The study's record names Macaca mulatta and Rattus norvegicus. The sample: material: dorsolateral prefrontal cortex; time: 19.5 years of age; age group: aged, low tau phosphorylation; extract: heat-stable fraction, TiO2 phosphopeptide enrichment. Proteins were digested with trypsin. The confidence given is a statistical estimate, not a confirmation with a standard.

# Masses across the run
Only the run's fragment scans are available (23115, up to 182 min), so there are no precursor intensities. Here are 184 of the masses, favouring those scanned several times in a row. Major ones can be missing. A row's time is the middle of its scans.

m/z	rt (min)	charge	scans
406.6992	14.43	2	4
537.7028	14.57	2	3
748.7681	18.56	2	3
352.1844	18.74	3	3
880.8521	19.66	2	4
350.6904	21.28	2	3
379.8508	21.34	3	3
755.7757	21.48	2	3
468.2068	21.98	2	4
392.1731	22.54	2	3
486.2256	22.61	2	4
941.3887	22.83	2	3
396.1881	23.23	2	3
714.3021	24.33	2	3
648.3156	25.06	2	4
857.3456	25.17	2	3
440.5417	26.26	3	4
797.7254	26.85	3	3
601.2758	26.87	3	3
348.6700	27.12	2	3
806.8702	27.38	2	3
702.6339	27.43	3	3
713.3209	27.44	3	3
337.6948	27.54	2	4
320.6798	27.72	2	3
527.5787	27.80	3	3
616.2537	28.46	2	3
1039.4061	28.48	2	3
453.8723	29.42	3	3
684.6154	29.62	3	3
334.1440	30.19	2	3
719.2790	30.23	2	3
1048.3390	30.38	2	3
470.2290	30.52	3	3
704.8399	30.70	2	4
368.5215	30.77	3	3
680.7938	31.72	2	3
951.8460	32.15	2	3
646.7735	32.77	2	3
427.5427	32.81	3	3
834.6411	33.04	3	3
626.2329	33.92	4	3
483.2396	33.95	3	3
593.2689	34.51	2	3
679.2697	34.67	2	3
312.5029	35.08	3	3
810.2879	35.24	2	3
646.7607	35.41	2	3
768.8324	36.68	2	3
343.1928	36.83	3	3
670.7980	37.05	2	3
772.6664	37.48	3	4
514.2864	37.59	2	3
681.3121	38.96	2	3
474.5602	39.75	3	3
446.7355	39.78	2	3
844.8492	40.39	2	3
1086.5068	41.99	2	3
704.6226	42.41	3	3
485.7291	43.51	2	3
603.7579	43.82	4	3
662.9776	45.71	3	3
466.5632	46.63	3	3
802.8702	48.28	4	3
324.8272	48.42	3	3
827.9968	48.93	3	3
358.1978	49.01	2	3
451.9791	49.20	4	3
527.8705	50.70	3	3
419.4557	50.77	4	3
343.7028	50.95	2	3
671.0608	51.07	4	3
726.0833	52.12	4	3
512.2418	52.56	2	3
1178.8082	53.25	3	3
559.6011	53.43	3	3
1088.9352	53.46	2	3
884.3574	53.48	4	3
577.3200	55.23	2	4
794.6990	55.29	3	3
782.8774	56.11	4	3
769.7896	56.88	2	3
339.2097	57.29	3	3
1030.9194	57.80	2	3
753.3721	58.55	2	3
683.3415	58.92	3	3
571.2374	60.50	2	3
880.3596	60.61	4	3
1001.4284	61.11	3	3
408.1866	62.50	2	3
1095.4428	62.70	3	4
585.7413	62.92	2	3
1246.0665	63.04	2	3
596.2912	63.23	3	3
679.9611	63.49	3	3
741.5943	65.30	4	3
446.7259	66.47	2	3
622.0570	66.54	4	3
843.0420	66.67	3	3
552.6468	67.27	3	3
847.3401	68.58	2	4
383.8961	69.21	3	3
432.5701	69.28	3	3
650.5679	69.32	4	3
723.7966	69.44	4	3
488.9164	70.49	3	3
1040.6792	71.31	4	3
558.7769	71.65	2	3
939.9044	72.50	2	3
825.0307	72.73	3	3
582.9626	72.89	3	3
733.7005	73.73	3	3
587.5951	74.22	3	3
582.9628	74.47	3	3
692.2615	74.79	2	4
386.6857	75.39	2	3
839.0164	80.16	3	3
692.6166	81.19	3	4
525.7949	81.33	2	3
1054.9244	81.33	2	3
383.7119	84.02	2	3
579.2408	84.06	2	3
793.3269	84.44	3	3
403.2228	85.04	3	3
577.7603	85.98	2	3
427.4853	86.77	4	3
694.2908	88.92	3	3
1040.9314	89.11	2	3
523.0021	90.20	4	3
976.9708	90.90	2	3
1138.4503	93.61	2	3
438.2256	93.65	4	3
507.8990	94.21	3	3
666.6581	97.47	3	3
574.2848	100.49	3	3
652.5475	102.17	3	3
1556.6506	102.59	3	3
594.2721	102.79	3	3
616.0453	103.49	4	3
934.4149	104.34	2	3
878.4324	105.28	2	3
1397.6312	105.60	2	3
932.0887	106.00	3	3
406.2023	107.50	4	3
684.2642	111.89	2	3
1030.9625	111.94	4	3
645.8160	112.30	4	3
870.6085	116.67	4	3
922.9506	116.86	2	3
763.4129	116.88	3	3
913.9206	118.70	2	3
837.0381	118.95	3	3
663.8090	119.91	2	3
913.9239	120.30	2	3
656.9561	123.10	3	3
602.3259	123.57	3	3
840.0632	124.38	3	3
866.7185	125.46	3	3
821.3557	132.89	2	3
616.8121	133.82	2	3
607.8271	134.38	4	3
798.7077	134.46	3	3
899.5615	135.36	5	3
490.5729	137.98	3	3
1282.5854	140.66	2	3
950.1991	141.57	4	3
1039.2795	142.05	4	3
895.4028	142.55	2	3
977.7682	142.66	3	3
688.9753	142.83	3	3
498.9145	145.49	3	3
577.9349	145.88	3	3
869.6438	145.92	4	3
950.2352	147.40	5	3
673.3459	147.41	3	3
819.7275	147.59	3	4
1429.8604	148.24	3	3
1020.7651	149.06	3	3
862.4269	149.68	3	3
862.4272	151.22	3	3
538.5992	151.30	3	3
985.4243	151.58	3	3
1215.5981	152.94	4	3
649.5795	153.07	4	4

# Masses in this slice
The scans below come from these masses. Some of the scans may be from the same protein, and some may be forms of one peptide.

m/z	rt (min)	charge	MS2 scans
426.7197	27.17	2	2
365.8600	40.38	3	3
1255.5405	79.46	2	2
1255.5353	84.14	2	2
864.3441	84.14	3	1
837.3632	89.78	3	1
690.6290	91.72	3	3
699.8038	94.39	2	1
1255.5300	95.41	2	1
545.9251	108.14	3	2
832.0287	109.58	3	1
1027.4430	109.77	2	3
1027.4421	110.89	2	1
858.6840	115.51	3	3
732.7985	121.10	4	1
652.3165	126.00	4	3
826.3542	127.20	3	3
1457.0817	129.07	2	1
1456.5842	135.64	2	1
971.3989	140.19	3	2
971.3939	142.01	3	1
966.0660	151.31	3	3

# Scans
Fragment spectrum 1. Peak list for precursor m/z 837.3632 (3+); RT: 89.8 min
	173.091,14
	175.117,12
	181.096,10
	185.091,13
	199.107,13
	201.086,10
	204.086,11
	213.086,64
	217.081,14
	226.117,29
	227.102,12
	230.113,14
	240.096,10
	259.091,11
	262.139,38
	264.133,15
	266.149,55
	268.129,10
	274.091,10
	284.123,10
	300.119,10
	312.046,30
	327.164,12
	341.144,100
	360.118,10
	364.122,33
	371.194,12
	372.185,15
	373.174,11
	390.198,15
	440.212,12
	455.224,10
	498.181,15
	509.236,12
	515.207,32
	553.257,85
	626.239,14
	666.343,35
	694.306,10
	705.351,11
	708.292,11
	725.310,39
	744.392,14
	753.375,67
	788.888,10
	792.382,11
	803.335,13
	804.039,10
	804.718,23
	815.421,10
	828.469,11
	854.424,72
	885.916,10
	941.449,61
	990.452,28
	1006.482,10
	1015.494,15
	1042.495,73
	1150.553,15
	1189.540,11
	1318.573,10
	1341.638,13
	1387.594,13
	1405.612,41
Annotation:
- y2, 262.139
- y3, 390.198
- y4, 553.257
- y5, 666.343
- y6, 753.375
- y7, 854.424
- y8, 941.449
- y9, 1042.495
- y10, 1189.540
- y11, 1318.573
- y12, 1405.612
- b5, 515.207
- y3-H2O, 372.185
- y3-NH3, 373.174
- y4-H2O++, 268.129
- y12-H2O, 1387.594
- y12-H2O++, 694.306
- b5-NH3, 498.181
- b6-NH3, 626.239
- b7-NH3, 725.310
- int. SP, 185.091
- int. PD, 213.086
- int. SE, 217.081
- int. SPD, 300.119
- int. PDQ, 341.144
- int. PDQV, 440.212
Call: QSSPDQVS[Phospho]PVSEM[Oxidation]TSTSLYQDK [98%]
Source protein: Microtubule-associated protein 1B (EGK_16567, G7MU92)

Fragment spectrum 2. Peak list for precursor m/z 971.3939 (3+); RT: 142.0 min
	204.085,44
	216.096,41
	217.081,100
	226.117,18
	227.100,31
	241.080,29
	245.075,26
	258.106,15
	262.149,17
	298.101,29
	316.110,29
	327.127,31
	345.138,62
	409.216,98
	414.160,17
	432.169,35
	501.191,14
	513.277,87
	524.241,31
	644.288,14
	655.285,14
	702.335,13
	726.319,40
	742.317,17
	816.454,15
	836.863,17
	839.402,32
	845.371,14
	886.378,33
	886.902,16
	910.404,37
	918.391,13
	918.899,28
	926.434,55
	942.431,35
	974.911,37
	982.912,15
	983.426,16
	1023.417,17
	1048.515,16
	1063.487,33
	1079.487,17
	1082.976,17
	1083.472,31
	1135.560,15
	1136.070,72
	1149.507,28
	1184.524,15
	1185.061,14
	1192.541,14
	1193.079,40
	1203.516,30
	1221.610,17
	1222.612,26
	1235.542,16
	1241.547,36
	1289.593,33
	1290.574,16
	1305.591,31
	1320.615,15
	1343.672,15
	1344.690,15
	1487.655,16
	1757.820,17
Annotation:
- y2, 262.149
- y3, 409.216
- y4, 524.241
- y5, 655.285
- y6, 726.319
- y7, 839.402
- y8, 926.434
- y9, 1063.487
- y10, 1192.541
- y11, 1289.593
- b2, 217.081
- b3, 345.138
- b4, 432.169
- y13-H3PO4, 1487.655
- y15-H3PO4++, 836.863
- y16-H3PO4++, 910.404
- b3-H2O, 327.127
- b4-H2O, 414.160
- b5-H2O, 501.191
- int. QS, 216.096
- int. PE, 227.100
- int. EQ, 258.106
Call: SEQSSM[Oxidation]SIEFGQES[Phospho]PEHSLAMDFSR [99%]
Source protein: Microtubule-associated protein 1B (EGK_16567, G7MU92)

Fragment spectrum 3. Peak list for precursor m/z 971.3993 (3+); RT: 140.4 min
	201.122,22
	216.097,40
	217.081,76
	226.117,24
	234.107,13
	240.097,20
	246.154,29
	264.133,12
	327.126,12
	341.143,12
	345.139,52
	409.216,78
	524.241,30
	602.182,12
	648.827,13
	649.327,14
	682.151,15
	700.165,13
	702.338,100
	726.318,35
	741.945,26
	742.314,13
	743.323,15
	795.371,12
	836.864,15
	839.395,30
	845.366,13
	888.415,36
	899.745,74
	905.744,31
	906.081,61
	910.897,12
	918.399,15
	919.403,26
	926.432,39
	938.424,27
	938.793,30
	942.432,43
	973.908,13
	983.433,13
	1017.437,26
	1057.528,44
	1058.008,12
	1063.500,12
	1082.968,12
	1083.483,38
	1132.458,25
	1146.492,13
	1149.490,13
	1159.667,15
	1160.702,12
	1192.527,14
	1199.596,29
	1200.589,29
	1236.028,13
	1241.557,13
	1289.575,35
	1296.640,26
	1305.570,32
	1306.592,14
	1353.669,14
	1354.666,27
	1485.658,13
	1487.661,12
Same precursor as scan 2, but 2 min earlier. Recurring here: scan 2's y3, y4, y6, y7, y8, y9, y10 and y11.
Annotation:
- y3, 409.216
- y4, 524.241
- y6, 726.318
- y7, 839.395
- y8, 926.432
- y9, 1063.500
- y10, 1192.527
- y11, 1289.575
- b2, 217.081
- b3, 345.139
- y13-H3PO4, 1487.661
- y15-H3PO4++, 836.864
- b3-H2O, 327.126
Call: SEQSSM[Oxidation]SIEFGQES[Phospho]PEHSLAMDFSR [75%]; or SEQSSM[Oxidation]S[Phospho]IEFGQESPEHSLAMDFSR [10%]; or SEQSS[Phospho]M[Oxidation]SIEFGQESPEHSLAMDFSR [10%]
These differ only in where the modification sits.
Source protein: Microtubule-associated protein 1B (EGK_16567, G7MU92)

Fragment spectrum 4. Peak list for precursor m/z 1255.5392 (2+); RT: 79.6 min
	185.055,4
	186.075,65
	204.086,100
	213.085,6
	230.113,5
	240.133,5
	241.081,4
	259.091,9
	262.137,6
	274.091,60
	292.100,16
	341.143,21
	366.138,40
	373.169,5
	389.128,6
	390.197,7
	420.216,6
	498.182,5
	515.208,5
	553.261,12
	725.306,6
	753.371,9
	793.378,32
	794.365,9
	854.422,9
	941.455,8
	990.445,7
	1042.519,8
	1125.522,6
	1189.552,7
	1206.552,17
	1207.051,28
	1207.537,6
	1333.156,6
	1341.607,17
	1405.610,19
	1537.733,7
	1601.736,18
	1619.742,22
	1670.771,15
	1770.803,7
Same neutral mass as scan 1, in a different charge state, but 10 min earlier. Recurring here: that scan's y2, y3, y4, y6, y7, y8, y10 and y12.
Annotation:
- y2, 262.137
- y3, 390.197
- y4, 553.261
- y6, 753.371
- y7, 854.422
- y8, 941.455
- y10, 1189.552
- y12, 1405.610
- y14, 1601.736
- b5, 515.208
- y3-NH3, 373.169
- y12-CH4SO, 1341.607
- y14-CH4SO, 1537.733
- y15-H3PO4, 1670.771
- b5-NH3, 498.182
- b7-NH3, 725.306
- p-H3PO4++, 1206.552
- int. PDQ, 341.143
- p-H3PO4++ M+1, 1207.051
Call: QSSPDQVS[Phospho]PVSEM[Oxidation]TSTSLYQDK [99%]
Source protein: Microtubule-associated protein 1B (EGK_16567, G7MU92)

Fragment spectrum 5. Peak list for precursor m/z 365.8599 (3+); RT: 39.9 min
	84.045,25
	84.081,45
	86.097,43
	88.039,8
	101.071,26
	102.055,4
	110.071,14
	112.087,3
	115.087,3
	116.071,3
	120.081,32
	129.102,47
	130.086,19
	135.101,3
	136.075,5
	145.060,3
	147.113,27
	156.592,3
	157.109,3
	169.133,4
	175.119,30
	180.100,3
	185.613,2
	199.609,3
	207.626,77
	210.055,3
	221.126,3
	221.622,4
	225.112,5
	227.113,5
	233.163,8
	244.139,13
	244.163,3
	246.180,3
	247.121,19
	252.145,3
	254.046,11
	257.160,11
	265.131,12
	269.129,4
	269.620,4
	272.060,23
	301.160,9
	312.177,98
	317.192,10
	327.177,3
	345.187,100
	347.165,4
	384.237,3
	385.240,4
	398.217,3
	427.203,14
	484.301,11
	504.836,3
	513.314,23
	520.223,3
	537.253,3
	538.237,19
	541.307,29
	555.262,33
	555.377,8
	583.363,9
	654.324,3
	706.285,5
Annotation:
- y1, 175.119
- y2, 312.177
- y2++, 156.592
- y3, 427.203
- y4, 555.262
- y5, 654.324
- b2, 244.139
- b3, 345.187
- b4++, 221.622
- b5, 541.307
- y1-H2O, 157.109
- y4-H2O, 537.253
- y4-NH3, 538.237
- y4-H2O++, 269.129
- y4-NH3++, 269.620
- b2-NH3, 227.113
- b3-H2O, 327.177
- a3, 317.192
- a5, 513.314
- immonium Q-NH3, 84.045
- immonium D, 88.039
- immonium Q, 101.071
- immonium H, 110.071
- immonium R-NH3, 112.087
Call: SRTPVQDHR [99%]
Source protein: Microtubule-associated protein 1B (EGK_16567, G7MU92)

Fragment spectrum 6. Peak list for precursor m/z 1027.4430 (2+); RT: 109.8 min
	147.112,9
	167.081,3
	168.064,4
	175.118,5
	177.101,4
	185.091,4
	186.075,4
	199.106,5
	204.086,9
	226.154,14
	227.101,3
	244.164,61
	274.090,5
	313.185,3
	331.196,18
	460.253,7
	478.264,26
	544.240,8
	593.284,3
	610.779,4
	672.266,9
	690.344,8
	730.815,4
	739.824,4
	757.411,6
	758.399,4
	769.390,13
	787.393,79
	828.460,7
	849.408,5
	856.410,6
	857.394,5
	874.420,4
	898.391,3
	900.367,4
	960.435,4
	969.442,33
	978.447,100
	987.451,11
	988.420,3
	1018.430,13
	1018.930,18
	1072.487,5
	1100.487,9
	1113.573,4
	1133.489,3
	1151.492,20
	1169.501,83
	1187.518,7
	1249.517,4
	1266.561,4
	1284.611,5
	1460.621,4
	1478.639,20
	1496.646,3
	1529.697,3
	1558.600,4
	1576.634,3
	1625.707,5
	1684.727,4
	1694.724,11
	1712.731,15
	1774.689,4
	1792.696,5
Annotation:
- y1, 147.112
- y2, 244.164
- y3, 331.196
- y4, 478.264
- y5, 593.284
- y6, 690.344
- y7, 787.393
- y15++, 898.391
- b5, 672.266
- b7, 900.367
- b9, 1100.487
- b13, 1576.634
- y2-H2O, 226.154
- y3-H2O, 313.185
- y4-H2O, 460.253
- y7-H2O, 769.390
- y8-H3PO4, 856.410
- y12-H3PO4, 1284.611
- y15-H3PO4++, 849.408
- b10-H3PO4, 1169.501
- b11-H3PO4, 1266.561
- b13-H3PO4, 1478.639
- b13-H2O, 1558.600
- b13-H3PO4++, 739.824
- b14-H3PO4, 1625.707
- b15-H3PO4, 1712.731
- b15-H2O, 1792.696
- a9, 1072.487
- p-H3PO4++, 978.447
- p-H2O++, 1018.430
- p-NH3++, 1018.930
- int. SP-H2O, 167.081
- int. SP, 185.091
- int. PPDFS, 544.240
Call: EEC[Carbamidomethyl]PRPMSIS[Phospho]PPDFSPK [85%]; or EEC[Carbamidomethyl]PRPMS[Phospho]ISPPDFSPK [15%]
These differ only in where the modification sits.
Source protein: Microtubule-associated protein 1B (EGK_16567, G7MU92)

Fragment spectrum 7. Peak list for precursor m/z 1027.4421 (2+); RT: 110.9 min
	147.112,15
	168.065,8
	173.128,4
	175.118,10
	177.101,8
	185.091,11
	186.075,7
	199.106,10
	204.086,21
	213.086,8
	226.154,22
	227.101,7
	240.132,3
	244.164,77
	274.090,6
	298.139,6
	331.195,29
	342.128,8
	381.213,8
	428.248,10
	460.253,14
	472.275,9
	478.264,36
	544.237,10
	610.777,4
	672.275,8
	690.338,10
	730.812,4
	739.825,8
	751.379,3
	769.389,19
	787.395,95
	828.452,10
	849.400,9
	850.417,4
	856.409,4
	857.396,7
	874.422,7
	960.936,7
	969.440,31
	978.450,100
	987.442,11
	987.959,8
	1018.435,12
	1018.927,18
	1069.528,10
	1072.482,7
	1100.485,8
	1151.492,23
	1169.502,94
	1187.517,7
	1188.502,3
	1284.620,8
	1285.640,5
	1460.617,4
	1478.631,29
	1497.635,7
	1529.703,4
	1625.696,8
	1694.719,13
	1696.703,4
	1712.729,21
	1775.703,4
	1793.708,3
Same precursor as scan 6. Shared peaks include that scan's b5, b9, y1, y2, y3, y4, y6 and y7.
Annotation:
- y1, 147.112
- y2, 244.164
- y3, 331.195
- y4, 478.264
- y6, 690.338
- y7, 787.395
- b5, 672.275
- b9, 1100.485
- y2-H2O, 226.154
- y4-H2O, 460.253
- y7-H2O, 769.389
- y8-H3PO4, 856.409
- y12-H3PO4, 1284.620
- y15-H3PO4++, 849.400
- b10-H3PO4, 1169.502
- b13-H3PO4, 1478.631
- b13-H3PO4++, 739.825
- b14-H3PO4, 1625.696
- b15-H3PO4, 1712.729
- a9, 1072.482
- p-H3PO4++, 978.450
- p-H2O++, 1018.435
- p-NH3++, 1018.927
- int. SP, 185.091
- int. PD, 213.086
- int. PPDFS, 544.237
Call: EEC[Carbamidomethyl]PRPMSIS[Phospho]PPDFSPK [75%]; or EEC[Carbamidomethyl]PRPMS[Phospho]ISPPDFSPK [25%]
These differ only in where the modification sits.
Source protein: Microtubule-associated protein 1B (EGK_16567, G7MU92)

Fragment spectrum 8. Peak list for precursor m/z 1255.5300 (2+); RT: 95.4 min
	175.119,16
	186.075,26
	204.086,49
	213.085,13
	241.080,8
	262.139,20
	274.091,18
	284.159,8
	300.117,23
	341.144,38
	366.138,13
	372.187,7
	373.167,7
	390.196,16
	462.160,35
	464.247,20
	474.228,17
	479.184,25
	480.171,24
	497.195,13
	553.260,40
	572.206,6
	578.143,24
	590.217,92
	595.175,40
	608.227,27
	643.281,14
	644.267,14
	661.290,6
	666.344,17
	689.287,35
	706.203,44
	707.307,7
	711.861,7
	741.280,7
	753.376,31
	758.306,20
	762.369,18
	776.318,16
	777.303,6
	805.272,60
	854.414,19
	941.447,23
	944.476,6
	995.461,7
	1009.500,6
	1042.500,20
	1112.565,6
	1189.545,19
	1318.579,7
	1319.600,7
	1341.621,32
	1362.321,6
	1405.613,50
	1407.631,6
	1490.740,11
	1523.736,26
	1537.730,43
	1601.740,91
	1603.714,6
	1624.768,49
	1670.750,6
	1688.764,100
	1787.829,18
The same precursor as scan 4, but 16 min later. A modification may sit on another residue here, which would move the fragments between the two sites. Shared peaks include that scan's y3, y4, y6, y7, y8, y10, y12 and y14.
Annotation:
- y2, 262.139
- y3, 390.196
- y4, 553.260
- y5, 666.344
- y6, 753.376
- y7, 854.414
- y8, 941.447
- y9, 1042.500
- y10, 1189.545
- y11, 1318.579
- y12, 1405.613
- y14, 1601.740
- y15, 1688.764
- y16, 1787.829
- b5, 595.175
- y3-H2O, 372.187
- y3-NH3, 373.167
- y12-CH4SO, 1341.621
- y14-CH4SO, 1537.730
- y15-CH4SO, 1624.768
- y15-H2O, 1670.750
- b5-H3PO4, 497.195
- b5-NH3, 578.143
- b6-NH3, 706.203
- b7-NH3, 805.272
- int. PD, 213.085
- int. VSP, 284.159
- int. PDQ, 341.144
Call: QSS[Phospho]PDQVSPVSEM[Oxidation]TSTSLYQDK [80%]; or QS[Phospho]SPDQVSPVSEM[Oxidation]TSTSLYQDK [20%]
These differ only in where the modification sits.
Source protein: Microtubule-associated protein 1B (EGK_16567, G7MU92)

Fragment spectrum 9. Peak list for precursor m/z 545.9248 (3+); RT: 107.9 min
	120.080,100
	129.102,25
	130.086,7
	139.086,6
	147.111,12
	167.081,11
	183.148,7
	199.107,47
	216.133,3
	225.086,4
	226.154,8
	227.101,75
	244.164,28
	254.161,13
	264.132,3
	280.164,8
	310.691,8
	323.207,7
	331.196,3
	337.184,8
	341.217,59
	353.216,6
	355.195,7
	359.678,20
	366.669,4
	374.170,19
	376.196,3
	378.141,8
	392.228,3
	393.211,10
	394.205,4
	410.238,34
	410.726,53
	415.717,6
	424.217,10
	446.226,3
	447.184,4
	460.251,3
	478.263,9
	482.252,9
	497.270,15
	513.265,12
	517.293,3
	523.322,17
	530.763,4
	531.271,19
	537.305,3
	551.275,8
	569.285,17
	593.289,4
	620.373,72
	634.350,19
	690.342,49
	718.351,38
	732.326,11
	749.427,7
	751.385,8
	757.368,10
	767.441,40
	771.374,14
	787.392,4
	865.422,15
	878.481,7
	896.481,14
Relative to scan 6, this peptide measures about 418.12 Da lighter. The peaks in common include scan 6's y1, y2, y3, y4, y5, y6 and y7. Moved by the same mass: scan 6's b7 to 482.252 (b4 here).
Annotation:
- y1, 147.111
- y2, 244.164
- y3, 331.196
- y4, 478.263
- y5, 593.289
- y6, 690.342
- y7, 787.392
- y7++, 394.205
- b2, 254.161
- b4, 482.252
- b5, 569.285
- y1-H2O, 129.102
- y1-NH3, 130.086
- y2-H2O, 226.154
- y4-H2O, 460.251
- b5-H2O, 551.275
- b7-H3PO4, 751.385
- b7-H3PO4++, 376.196
- b10-H3PO4++, 530.763
- p-H3PO4+++, 513.265
- int. IS[Phospho]P, 378.141
- int. PDFS, 447.184
- immonium F, 120.080
Call: PRPMSIS[Phospho]PPDFSPK [98%]
Source protein: Microtubule-associated protein 1B (EGK_16567, G7MU92)

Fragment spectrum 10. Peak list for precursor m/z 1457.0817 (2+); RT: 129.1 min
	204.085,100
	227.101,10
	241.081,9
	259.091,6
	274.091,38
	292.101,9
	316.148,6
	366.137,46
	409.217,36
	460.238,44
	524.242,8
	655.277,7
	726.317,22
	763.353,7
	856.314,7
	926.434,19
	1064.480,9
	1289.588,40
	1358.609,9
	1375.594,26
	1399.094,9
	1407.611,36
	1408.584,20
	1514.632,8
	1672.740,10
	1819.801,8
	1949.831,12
Annotation:
- y3, 409.217
- y4, 524.242
- y5, 655.277
- y6, 726.317
- y8, 926.434
- y11, 1289.588
- y12-H3PO4, 1358.609
- y15-H3PO4, 1672.740
- y16-H3PO4, 1819.801
Call: SEQSSM[Oxidation]SIEFGQES[Phospho]PEHSLAMDFSR as its M+1 isotope [85%]
Source protein: Microtubule-associated protein 1B (EGK_16567, G7MU92)

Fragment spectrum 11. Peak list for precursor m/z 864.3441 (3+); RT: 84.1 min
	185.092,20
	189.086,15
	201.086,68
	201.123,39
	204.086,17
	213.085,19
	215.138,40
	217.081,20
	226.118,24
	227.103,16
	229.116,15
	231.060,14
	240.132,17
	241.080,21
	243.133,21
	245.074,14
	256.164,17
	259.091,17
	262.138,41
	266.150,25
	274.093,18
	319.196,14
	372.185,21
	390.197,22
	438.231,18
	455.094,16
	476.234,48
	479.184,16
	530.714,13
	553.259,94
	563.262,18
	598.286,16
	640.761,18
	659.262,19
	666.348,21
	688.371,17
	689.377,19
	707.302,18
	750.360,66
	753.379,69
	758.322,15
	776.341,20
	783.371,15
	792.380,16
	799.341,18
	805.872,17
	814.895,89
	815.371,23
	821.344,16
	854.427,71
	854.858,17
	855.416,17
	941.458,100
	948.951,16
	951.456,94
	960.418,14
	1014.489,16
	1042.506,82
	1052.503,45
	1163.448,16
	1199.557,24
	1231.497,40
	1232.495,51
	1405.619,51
Annotation:
- y2, 262.138
- y3, 390.197
- y4, 553.259
- y5, 666.348
- y6, 753.379
- y7, 854.427
- y8, 941.458
- y9, 1042.506
- y12, 1405.619
- y21++, 1231.497
- y3-H2O, 372.185
Call: QSS[Phospho]PDQVS[Phospho]PVSEM[Oxidation]TSTSLYQDK as its M+1 isotope [60%]; or QS[Phospho]SPDQVS[Phospho]PVSEM[Oxidation]TSTSLYQDK as its M+1 isotope [15%]; or QS[Phospho]S[Phospho]PDQVSPVSEM[Oxidation]TSTSLYQDK as its M+1 isotope [5%]
These differ only in where the modification sits.
Source protein: Microtubule-associated protein 1B (EGK_16567, G7MU92)

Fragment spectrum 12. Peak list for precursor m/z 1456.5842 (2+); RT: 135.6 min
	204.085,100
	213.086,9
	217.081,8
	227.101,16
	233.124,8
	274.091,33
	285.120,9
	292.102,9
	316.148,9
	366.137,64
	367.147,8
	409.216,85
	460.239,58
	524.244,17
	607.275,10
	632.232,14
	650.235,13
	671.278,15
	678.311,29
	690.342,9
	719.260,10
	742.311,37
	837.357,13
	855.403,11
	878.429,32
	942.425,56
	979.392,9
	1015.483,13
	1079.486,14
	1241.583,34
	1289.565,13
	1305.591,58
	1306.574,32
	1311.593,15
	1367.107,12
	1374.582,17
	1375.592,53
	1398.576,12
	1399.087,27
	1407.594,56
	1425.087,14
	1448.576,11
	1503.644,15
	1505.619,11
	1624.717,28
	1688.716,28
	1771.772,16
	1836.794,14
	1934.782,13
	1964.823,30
Same neutral mass as scan 2, in a different charge state, but 6 min earlier. A modification may sit on another residue here, which would move the fragments between the two sites. Shared peaks include that scan's b2, y3 and y4.
Annotation:
- y3, 409.216
- y4, 524.244
- y5, 671.278
- y6, 742.311
- y7, 855.403
- y8, 942.425
- y9, 1079.486
- y11, 1305.591
- b2, 217.081
- b6, 650.235
- b9, 979.392
- y5-CH4SO, 607.275
- y6-CH4SO, 678.311
- y8-CH4SO, 878.429
- y9-CH4SO, 1015.483
- y11-CH4SO, 1241.583
- y12-H3PO4, 1374.582
- y13-H3PO4, 1503.644
- y15-H3PO4, 1688.716
- y17-H3PO4, 1964.823
- b6-H2O, 632.232
- b7-H2O, 719.260
- p-H3PO4++, 1407.594
Call: SEQSSMSIEFGQES[Phospho]PEHSLAM[Oxidation]DFSR [90%]
Source protein: Microtubule-associated protein 1B (EGK_16567, G7MU92)

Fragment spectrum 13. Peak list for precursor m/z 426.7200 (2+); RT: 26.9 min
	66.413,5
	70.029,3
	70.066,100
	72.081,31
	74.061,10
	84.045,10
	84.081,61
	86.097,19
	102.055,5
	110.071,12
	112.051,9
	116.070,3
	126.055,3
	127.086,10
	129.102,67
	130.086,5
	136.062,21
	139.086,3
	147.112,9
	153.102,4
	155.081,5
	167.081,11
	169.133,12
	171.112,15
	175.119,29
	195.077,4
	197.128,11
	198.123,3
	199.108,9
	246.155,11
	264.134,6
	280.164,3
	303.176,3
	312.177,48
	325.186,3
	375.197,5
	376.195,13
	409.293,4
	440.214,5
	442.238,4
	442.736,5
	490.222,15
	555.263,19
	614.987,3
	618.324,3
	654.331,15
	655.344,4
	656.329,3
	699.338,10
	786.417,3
Relative to scan 5, the neutral mass is about 243.13 Da lighter. The peaks in common include that scan's y1, y2, y4 and y5.
Annotation:
- y1, 175.119
- y2, 312.177
- y4, 555.263
- y5, 654.331
- y6++, 376.195
- b2, 199.108
- b3-H2O, 280.164
- a1, 74.061
- a2, 171.112
- int. PV-CO, 169.133
- int. PV, 197.128
- int. PVQ, 325.186
- int. PVQD, 440.214
- immonium P, 70.066
- immonium V, 72.081
- immonium Q-NH3, 84.045
- immonium H, 110.071
Call: TPVQDHR [95%]
Source protein: Microtubule-associated protein 1B (EGK_16567, G7MU92)

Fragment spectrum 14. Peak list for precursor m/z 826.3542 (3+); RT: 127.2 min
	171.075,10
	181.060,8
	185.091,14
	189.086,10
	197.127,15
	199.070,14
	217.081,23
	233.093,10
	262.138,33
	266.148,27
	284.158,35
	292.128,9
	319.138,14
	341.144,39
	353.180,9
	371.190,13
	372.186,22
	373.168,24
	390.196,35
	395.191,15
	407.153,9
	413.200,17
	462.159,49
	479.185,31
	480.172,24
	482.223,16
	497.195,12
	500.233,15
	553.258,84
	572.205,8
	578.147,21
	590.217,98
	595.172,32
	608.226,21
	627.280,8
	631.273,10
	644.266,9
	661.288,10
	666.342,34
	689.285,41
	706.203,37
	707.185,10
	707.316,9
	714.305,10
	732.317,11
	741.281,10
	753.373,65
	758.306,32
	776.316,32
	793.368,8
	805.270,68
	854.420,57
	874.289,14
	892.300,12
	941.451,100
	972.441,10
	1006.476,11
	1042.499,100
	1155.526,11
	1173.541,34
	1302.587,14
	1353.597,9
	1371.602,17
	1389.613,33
Against scan 4, this peptide measures about 33.02 Da lighter. Recurring here: that scan's y2, y3, y4, y6, y7 and y8.
Annotation:
- y2, 262.138
- y3, 390.196
- y4, 553.258
- y5, 666.342
- y6, 753.373
- y7, 854.420
- y8, 941.451
- y9, 1042.499
- y10, 1173.541
- y11, 1302.587
- y12, 1389.613
- y14++, 793.368
- b2, 199.070
- b5, 578.147
- b6, 706.203
- b7, 805.270
- b8, 892.300
- y3-H2O, 372.186
- y3-NH3, 373.168
- y10-H2O, 1155.526
- y12-H2O, 1371.602
- b2-H2O, 181.060
- b5-H3PO4, 480.172
- b6-H3PO4, 608.226
- b8-H2O, 874.289
- a2, 171.075
- int. SP, 185.091
- int. TS, 189.086
- int. PV, 197.127
- int. SE, 217.081
- int. MT, 233.093
- int. VSP-H2O, 266.148
- int. VSP, 284.158
- int. YQ, 292.128
- int. PDQ, 341.144
- int. SPVS, 371.190
- int. YQD, 407.153
- int. PVSE, 413.200
Call: [Gln->pyro-Glu]-QSS[Phospho]PDQVSPVSEMTSTSLYQDK [95%]
Source protein: Microtubule-associated protein 1B (EGK_16567, G7MU92)

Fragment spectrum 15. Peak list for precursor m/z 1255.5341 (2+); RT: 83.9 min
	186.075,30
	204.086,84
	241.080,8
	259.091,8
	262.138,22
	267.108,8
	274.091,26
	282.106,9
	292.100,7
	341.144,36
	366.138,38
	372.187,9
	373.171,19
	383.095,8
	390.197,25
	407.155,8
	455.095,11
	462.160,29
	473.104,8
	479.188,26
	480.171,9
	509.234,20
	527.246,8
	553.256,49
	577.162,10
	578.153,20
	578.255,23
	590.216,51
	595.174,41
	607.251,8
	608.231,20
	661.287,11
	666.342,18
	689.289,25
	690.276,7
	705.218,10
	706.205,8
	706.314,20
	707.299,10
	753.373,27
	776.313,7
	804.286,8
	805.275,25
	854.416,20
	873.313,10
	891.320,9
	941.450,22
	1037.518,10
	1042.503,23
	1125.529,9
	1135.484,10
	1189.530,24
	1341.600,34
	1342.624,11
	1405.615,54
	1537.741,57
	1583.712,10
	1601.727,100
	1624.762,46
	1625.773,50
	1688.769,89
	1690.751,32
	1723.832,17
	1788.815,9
The same precursor as scan 4, but 4 min later. A modification may sit on another residue here, which would move the fragments between the two sites. Recurring here: scan 4's y3, y4, y6, y7, y8, y10, y12 and y14.
Annotation:
- y2, 262.138
- y3, 390.197
- y4, 553.256
- y5, 666.342
- y6, 753.373
- y7, 854.416
- y8, 941.450
- y9, 1042.503
- y10, 1189.530
- y12, 1405.615
- y14, 1601.727
- y15, 1688.769
- b3, 383.095
- b5, 595.174
- y3-H2O, 372.187
- y3-NH3, 373.171
- y10-CH4SO, 1125.529
- y14-H2O, 1583.712
- y15-CH4SO, 1624.762
- y16-CH4SO, 1723.832
- b5-H2O, 577.162
- b5-NH3, 578.153
- b6-H2O, 705.218
- b6-NH3, 706.205
- b7-H2O, 804.286
- b7-NH3, 805.275
- b8-H2O, 891.320
- int. PDQ, 341.144
- int. YQD, 407.155
- int. PDQVS, 527.246
- int. PVSEM[Oxidation]T, 661.287
- y15-CH4SO M+1, 1625.773
Call: QSS[Phospho]PDQVSPVSEM[Oxidation]TSTSLYQDK [80%]; or QS[Phospho]SPDQVSPVSEM[Oxidation]TSTSLYQDK [20%]
These differ only in where the modification sits.
Source protein: Microtubule-associated protein 1B (EGK_16567, G7MU92)

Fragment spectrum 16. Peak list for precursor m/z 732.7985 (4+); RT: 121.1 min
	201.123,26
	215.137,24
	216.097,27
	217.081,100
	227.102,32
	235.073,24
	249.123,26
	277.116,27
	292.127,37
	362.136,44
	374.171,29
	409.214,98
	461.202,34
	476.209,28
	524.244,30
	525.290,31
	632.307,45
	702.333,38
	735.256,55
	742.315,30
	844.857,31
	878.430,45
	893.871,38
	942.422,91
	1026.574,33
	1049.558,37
Relative to scan 2, the neutral mass is about 16.01 Da heavier. Recurring here: that scan's b2, y3 and y4. Moved by the same mass: scan 2's y6 to 742.315, y8 to 942.422.
Annotation:
- y3, 409.214
- y4, 524.244
- y6, 742.315
- y8, 942.422
- y15++, 893.871
- b2, 217.081
- y8-CH4SO, 878.430
- y15-H3PO4++, 844.857
- b7-H2O, 735.256
- int. SI, 201.123
- int. QS, 216.097
- int. PE, 227.102
- int. SM[Oxidation], 235.073
- int. EF-CO, 249.123
- int. EF, 277.116
Call: SEQSSM[Oxidation]SIEFGQES[Phospho]PEHSLAM[Oxidation]DFSR [70%]; or SEQS[Phospho]SM[Oxidation]SIEFGQESPEHSLAM[Oxidation]DFSR [5%]; or SEQSS[Phospho]M[Oxidation]SIEFGQESPEHSLAM[Oxidation]DFSR [5%]
These differ only in where the modification sits.
Source protein: Microtubule-associated protein 1B (EGK_16567, G7MU92)

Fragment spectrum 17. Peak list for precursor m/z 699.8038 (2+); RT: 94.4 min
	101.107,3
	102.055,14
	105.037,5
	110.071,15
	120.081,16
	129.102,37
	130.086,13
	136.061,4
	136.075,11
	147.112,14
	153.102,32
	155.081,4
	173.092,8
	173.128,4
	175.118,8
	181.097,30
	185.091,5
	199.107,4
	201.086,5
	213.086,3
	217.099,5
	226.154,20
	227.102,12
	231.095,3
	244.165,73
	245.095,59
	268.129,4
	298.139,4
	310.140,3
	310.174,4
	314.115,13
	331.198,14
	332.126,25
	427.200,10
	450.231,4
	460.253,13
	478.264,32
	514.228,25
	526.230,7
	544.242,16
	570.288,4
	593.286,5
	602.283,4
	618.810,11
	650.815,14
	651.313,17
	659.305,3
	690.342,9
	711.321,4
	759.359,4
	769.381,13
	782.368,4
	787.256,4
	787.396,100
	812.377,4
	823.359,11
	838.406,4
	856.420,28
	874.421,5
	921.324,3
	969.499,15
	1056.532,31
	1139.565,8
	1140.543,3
Against scan 9, this peptide measures about 237.16 Da lighter. Recurring here: scan 9's y1, y2, y3, y4, y5, y6 and y7. Shifted by that mass: that scan's b4 to 245.095 (b2 here), b5 to 332.126 (b3 here).
Annotation:
- y1, 147.112
- y2, 244.165
- y3, 331.198
- y4, 478.264
- y5, 593.286
- y6, 690.342
- y7, 787.396
- b2, 245.095
- b3, 332.126
- y1-H2O, 129.102
- y1-NH3, 130.086
- y2-H2O, 226.154
- y4-H2O, 460.253
- y7-H2O, 769.381
- y8-H3PO4, 856.420
- y9-H3PO4, 969.499
- y10-H3PO4, 1056.532
- y11-H3PO4++, 602.283
- b2-CH4SO, 181.097
- b3-CH4SO, 268.129
- b3-H2O, 314.115
- b4-H2O, 427.200
- b5-H3PO4, 514.228
- b8-H3PO4, 823.359
- a2, 217.099
- p-H3PO4++, 650.815
- int. SP, 185.091
- int. PD, 213.086
- int. PPD, 310.140
- int. PPDFS, 544.242
- immonium K, 101.107
- immonium F, 120.081
- p-H3PO4++ M+1, 651.313
Call: PM[Oxidation]SIS[Phospho]PPDFSPK [98%]
Source protein: Microtubule-associated protein 1B (EGK_16567, G7MU92)

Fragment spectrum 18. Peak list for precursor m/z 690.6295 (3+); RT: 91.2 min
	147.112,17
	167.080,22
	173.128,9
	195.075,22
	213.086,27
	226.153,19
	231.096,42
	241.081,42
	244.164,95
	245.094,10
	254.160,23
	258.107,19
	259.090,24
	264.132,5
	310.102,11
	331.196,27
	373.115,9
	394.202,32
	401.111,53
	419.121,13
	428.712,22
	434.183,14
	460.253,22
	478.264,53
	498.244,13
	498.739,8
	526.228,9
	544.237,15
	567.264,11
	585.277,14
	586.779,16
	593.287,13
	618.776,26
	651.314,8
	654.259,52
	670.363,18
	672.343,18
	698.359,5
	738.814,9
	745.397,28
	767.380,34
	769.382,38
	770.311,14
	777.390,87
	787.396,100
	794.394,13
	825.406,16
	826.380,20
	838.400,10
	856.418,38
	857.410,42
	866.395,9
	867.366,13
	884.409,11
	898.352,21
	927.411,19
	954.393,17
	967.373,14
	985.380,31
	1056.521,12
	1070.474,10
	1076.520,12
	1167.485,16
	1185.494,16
Against scan 6, the neutral mass is about 16.00 Da heavier. The peaks in common include that scan's y1, y2, y3, y4, y5 and y7.
Annotation:
- y1, 147.112
- y2, 244.164
- y3, 331.196
- y4, 478.264
- y5, 593.287
- y7, 787.396
- y7++, 394.202
- y8, 954.393
- y14++, 826.380
- b2, 259.090
- b3, 419.121
- y2-H2O, 226.153
- y4-H2O, 460.253
- y7-H2O, 769.382
- y8-H3PO4, 856.418
- y8-H3PO4++, 428.712
- y14-H3PO4++, 777.390
- y15-H3PO4++, 857.410
- b2-H2O, 241.081
- b3-H2O, 401.111
- b5-H2O, 654.259
- b7-H2O, 898.352
- b8-H2O, 985.380
- b10-H3PO4, 1185.494
- a2, 231.096
- int. PD, 213.086
- int. PM[Oxidation], 245.094
- int. PR, 254.160
- int. PRPM[Oxidation], 498.244
- int. PPDFS, 544.237
- int. PRPM[Oxidation]S, 585.277
- int. PRPM[Oxidation]SI, 698.359
Call: EEC[Carbamidomethyl]PRPM[Oxidation]SIS[Phospho]PPDFSPK [90%]; or EEC[Carbamidomethyl]PRPM[Oxidation]SISPPDFS[Phospho]PK [10%]
These differ only in where the modification sits.
Source protein: Microtubule-associated protein 1B (EGK_16567, G7MU92)

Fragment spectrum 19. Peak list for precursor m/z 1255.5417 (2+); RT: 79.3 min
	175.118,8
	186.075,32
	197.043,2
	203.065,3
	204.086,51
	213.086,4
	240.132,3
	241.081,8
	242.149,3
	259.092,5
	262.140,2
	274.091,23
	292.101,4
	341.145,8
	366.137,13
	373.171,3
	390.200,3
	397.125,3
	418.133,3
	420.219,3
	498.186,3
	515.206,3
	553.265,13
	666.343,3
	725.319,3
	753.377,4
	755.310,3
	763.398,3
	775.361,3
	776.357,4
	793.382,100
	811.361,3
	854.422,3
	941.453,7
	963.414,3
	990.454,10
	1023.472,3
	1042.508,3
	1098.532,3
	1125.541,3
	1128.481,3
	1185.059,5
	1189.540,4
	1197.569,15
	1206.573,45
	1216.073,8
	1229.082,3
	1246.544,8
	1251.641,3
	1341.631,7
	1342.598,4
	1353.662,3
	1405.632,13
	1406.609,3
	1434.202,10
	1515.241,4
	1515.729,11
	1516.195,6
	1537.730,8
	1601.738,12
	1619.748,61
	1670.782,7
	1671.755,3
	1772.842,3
Same neutral mass as scan 1, at another charge, but 11 min earlier. The peaks in common include that scan's y4, y5, y6, y7, y8, y9, y10 and y12.
Annotation:
- y2, 262.140
- y3, 390.200
- y4, 553.265
- y5, 666.343
- y6, 753.377
- y7, 854.422
- y8, 941.453
- y9, 1042.508
- y10, 1189.540
- y12, 1405.632
- y14, 1601.738
- b5, 515.206
- y3-NH3, 373.171
- y10-CH4SO, 1125.541
- y14-CH4SO, 1537.730
- y15-H3PO4, 1670.782
- b5-NH3, 498.186
- b7-NH3, 725.319
- b8-H3PO4, 811.361
- p-H2O++, 1246.544
Call: QSSPDQVS[Phospho]PVSEM[Oxidation]TSTSLYQDK [99%]
Source protein: Microtubule-associated protein 1B (EGK_16567, G7MU92)

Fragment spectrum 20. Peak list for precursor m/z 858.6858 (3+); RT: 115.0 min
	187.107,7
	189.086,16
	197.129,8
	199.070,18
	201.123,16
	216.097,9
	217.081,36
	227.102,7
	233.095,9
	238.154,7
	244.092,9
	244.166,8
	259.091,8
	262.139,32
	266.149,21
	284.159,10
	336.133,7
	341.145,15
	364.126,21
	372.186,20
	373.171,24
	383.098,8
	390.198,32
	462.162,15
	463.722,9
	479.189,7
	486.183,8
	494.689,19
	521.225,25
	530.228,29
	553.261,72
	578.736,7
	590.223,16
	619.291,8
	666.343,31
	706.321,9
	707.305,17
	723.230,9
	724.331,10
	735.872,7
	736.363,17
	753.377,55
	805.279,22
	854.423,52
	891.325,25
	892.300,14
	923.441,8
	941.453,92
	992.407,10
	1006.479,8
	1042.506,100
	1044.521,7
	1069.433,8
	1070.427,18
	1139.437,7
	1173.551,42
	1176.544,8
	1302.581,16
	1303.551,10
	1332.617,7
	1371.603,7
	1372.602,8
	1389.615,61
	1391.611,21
Compared with scan 19, the neutral mass is about 63.97 Da heavier. Recurring here: that scan's y2, y3, y4, y5, y6, y7, y8 and y9.
Annotation:
- y2, 262.139
- y3, 390.198
- y4, 553.261
- y5, 666.343
- y6, 753.377
- y7, 854.423
- y8, 941.453
- y9, 1042.506
- y10, 1173.551
- y11, 1302.581
- y12, 1389.615
- b2, 216.097
- b3, 383.098
- b6, 723.230
- y3-H2O, 372.186
- y3-NH3, 373.171
- y8-H2O, 923.441
- y12-H2O, 1371.603
- y12-NH3, 1372.602
- b2-NH3, 199.070
- b7-H3PO4, 724.331
- b7-NH3, 805.279
- b8-H3PO4, 891.325
- int. VS, 187.107
- int. TS, 189.086
- int. PV, 197.129
- int. SL, 201.123
- int. SE, 217.081
- int. MT, 233.095
- int. DQ, 244.092
- int. PVS-H2O, 266.149
- int. PVS, 284.159
- int. PDQ, 341.145
- int. VS[Phospho]P, 364.126
Call: QSS[Phospho]PDQVS[Phospho]PVSEMTSTSLYQDK [98%]
Source protein: Microtubule-associated protein 1B (EGK_16567, G7MU92)

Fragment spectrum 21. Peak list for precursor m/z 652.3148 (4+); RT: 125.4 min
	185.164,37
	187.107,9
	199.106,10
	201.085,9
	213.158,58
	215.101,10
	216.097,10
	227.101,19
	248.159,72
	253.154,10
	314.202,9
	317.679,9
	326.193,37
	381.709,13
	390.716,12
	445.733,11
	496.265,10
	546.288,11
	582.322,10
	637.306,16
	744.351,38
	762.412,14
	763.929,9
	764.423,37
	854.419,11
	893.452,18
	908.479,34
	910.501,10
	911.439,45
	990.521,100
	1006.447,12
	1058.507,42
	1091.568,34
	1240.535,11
Annotation:
- y2, 248.159
- y7, 854.419
- y8, 911.439
- y9, 1058.507
- y11++, 637.306
- y13++, 744.351
- b9, 1006.447
- b4-NH3++, 199.106
- b5-NH3, 496.265
- b6-H3PO4, 582.322
- b8-H3PO4++, 390.716
- b9-H3PO4, 908.479
- int. VS, 187.107
- int. DV, 215.101
- int. SQ, 216.097
Call: KLGDVS[Phospho]PTQIDVSQFGSFKEDTK [85%]
Source protein: Microtubule-associated protein 1B (EGK_16567, G7MU92)

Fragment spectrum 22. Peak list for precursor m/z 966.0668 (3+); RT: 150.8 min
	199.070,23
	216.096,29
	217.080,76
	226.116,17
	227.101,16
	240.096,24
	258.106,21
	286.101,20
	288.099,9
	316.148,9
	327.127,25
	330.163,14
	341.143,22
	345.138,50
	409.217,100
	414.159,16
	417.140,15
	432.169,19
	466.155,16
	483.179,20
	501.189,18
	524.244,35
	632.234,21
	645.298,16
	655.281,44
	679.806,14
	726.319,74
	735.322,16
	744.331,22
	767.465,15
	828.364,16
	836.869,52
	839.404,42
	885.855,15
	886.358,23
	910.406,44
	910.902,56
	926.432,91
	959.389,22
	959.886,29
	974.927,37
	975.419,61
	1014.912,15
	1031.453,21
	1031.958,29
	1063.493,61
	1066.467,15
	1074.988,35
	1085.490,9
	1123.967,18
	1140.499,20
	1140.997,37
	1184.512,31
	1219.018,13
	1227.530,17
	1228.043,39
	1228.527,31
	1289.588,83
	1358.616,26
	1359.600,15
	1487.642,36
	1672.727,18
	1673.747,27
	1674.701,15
Compared with scan 12, the neutral mass is about 15.98 Da lighter. The peaks in common include that scan's b2, y3 and y4. Moved by the same mass: that scan's y6 to 726.319, y8 to 926.432, y9 to 1063.493, y11 to 1289.588.
Annotation:
- y3, 409.217
- y4, 524.244
- y5, 655.281
- y6, 726.319
- y7, 839.404
- y8, 926.432
- y9, 1063.493
- y11, 1289.588
- y11++, 645.298
- y15++, 885.855
- y16++, 959.389
- y19++, 1123.967
- b2, 217.080
- b3, 345.138
- b4, 432.169
- y12-H3PO4, 1358.616
- y12-H3PO4++, 679.806
- y13-H3PO4, 1487.642
- y13-H3PO4++, 744.331
- y15-H3PO4, 1672.727
- y15-H3PO4++, 836.869
- y16-H3PO4++, 910.406
- y17-H3PO4++, 974.927
- y17-H2O++, 1014.912
- y19-H3PO4++, 1074.988
- y20-H3PO4++, 1140.499
- y22-H3PO4++, 1227.530
- b2-H2O, 199.070
- b3-H2O, 327.127
- b4-H2O, 414.159
- b5-H2O, 501.189
- b6-H2O, 632.234
- int. QS, 216.096
- int. PE, 227.101
- int. EQ-H2O, 240.096
- int. EQ, 258.106
- int. SIE, 330.163
- y15++ M+1, 886.358
- y16-H3PO4++ M+1, 910.902
- y16++ M+1, 959.886
- y20-H3PO4++ M+1, 1140.997
Call: SEQSSMSIEFGQES[Phospho]PEHSLAMDFSR [99%]
Source protein: Microtubule-associated protein 1B (EGK_16567, G7MU92)

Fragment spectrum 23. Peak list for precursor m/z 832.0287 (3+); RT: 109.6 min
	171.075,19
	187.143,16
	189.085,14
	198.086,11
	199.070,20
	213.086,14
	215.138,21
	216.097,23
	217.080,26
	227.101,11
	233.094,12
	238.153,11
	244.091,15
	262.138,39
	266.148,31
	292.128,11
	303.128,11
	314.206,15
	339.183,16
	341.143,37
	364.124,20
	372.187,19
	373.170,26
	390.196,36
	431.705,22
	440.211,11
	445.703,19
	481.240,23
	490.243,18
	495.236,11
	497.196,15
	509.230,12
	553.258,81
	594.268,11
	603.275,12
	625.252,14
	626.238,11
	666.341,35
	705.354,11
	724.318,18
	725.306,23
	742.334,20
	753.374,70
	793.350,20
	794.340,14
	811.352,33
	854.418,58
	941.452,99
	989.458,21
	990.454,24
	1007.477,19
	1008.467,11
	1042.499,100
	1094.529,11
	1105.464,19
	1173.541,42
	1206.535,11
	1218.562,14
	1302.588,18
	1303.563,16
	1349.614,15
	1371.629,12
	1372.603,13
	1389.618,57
Relative to scan 20, this peptide measures about 79.97 Da lighter. The peaks in common include that scan's y5, y6, y7, y8, y9, y10, y11 and y12. Shifted by that mass: that scan's b3 to 303.128.
Annotation:
- y2, 262.138
- y3, 390.196
- y4, 553.258
- y5, 666.341
- y6, 753.374
- y7, 854.418
- y8, 941.452
- y9, 1042.499
- y10, 1173.541
- y11, 1302.588
- y12, 1389.618
- b2, 216.097
- b3, 303.128
- b7, 742.334
- y3-H2O, 372.187
- y3-NH3, 373.170
- b2-H2O, 198.086
- b2-NH3, 199.070
- b5-H2O, 497.196
- b6-H2O, 625.252
- b6-NH3, 626.238
- b7-H2O, 724.318
- b7-NH3, 725.306
- b8-H3PO4, 811.352
- b10-H3PO4, 1007.477
- int. TS-H2O, 171.075
- int. TS, 189.085
- int. PD, 213.086
- int. SE, 217.080
- int. MT, 233.094
- int. DQ, 244.091
- int. YQ, 292.128
- int. PDQ, 341.143
- int. VS[Phospho]P, 364.124
- int. PDQV, 440.211
Call: QSSPDQVS[Phospho]PVSEMTSTSLYQDK [98%]
Source protein: Microtubule-associated protein 1B (EGK_16567, G7MU92)

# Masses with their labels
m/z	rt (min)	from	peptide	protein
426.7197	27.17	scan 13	TPVQDHR	Microtubule-associated protein 1B (G7MU92)
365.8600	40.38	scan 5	SRTPVQDHR	Microtubule-associated protein 1B (G7MU92)
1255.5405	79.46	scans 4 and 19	QSSPDQVS[Phospho]PVSEM[Oxidation]TSTSLYQDK	Microtubule-associated protein 1B (G7MU92)
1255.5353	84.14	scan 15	QSS[Phospho]PDQVSPVSEM[Oxidation]TSTSLYQDK (site uncertain)	Microtubule-associated protein 1B (G7MU92)
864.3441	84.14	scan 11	QSS[Phospho]PDQVS[Phospho]PVSEM[Oxidation]TSTSLYQDK as its M+1 isotope (site uncertain)	Microtubule-associated protein 1B (G7MU92)
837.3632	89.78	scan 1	QSSPDQVS[Phospho]PVSEM[Oxidation]TSTSLYQDK	Microtubule-associated protein 1B (G7MU92)
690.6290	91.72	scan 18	EEC[Carbamidomethyl]PRPM[Oxidation]SIS[Phospho]PPDFSPK (site uncertain)	Microtubule-associated protein 1B (G7MU92)
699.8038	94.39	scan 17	PM[Oxidation]SIS[Phospho]PPDFSPK	Microtubule-associated protein 1B (G7MU92)
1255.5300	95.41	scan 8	QSS[Phospho]PDQVSPVSEM[Oxidation]TSTSLYQDK (site uncertain)	Microtubule-associated protein 1B (G7MU92)
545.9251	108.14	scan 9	PRPMSIS[Phospho]PPDFSPK	Microtubule-associated protein 1B (G7MU92)
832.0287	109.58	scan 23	QSSPDQVS[Phospho]PVSEMTSTSLYQDK	Microtubule-associated protein 1B (G7MU92)
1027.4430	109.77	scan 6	EEC[Carbamidomethyl]PRPMSIS[Phospho]PPDFSPK (site uncertain)	Microtubule-associated protein 1B (G7MU92)
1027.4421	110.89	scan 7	EEC[Carbamidomethyl]PRPMSIS[Phospho]PPDFSPK (site uncertain)	Microtubule-associated protein 1B (G7MU92)
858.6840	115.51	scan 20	QSS[Phospho]PDQVS[Phospho]PVSEMTSTSLYQDK	Microtubule-associated protein 1B (G7MU92)
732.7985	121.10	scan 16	SEQSSM[Oxidation]SIEFGQES[Phospho]PEHSLAM[Oxidation]DFSR (site uncertain)	Microtubule-associated protein 1B (G7MU92)
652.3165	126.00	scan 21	KLGDVS[Phospho]PTQIDVSQFGSFKEDTK	Microtubule-associated protein 1B (G7MU92)
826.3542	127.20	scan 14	[Gln->pyro-Glu]-QSS[Phospho]PDQVSPVSEMTSTSLYQDK	Microtubule-associated protein 1B (G7MU92)
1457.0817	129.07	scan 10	SEQSSM[Oxidation]SIEFGQES[Phospho]PEHSLAMDFSR as its M+1 isotope	Microtubule-associated protein 1B (G7MU92)
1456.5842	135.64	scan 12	SEQSSMSIEFGQES[Phospho]PEHSLAM[Oxidation]DFSR	Microtubule-associated protein 1B (G7MU92)
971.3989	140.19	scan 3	SEQSSM[Oxidation]SIEFGQES[Phospho]PEHSLAMDFSR (site uncertain)	Microtubule-associated protein 1B (G7MU92)
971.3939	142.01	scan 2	SEQSSM[Oxidation]SIEFGQES[Phospho]PEHSLAMDFSR	Microtubule-associated protein 1B (G7MU92)
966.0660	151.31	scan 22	SEQSSMSIEFGQES[Phospho]PEHSLAMDFSR	Microtubule-associated protein 1B (G7MU92)

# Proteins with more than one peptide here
- Scans 1, 2, 3, 4, 5, 6, 7, 8, 9, 10, 11, 12, 13, 14, 15, 16, 17, 18, 19, 20, 21, 22 and 23: 8 peptides of Microtubule-associated protein 1B (EGK_16567, G7MU92). These scans cover residues 1436-1457, 1496-1518, 1611-1627 and 1631-1664 of its 2468 residues.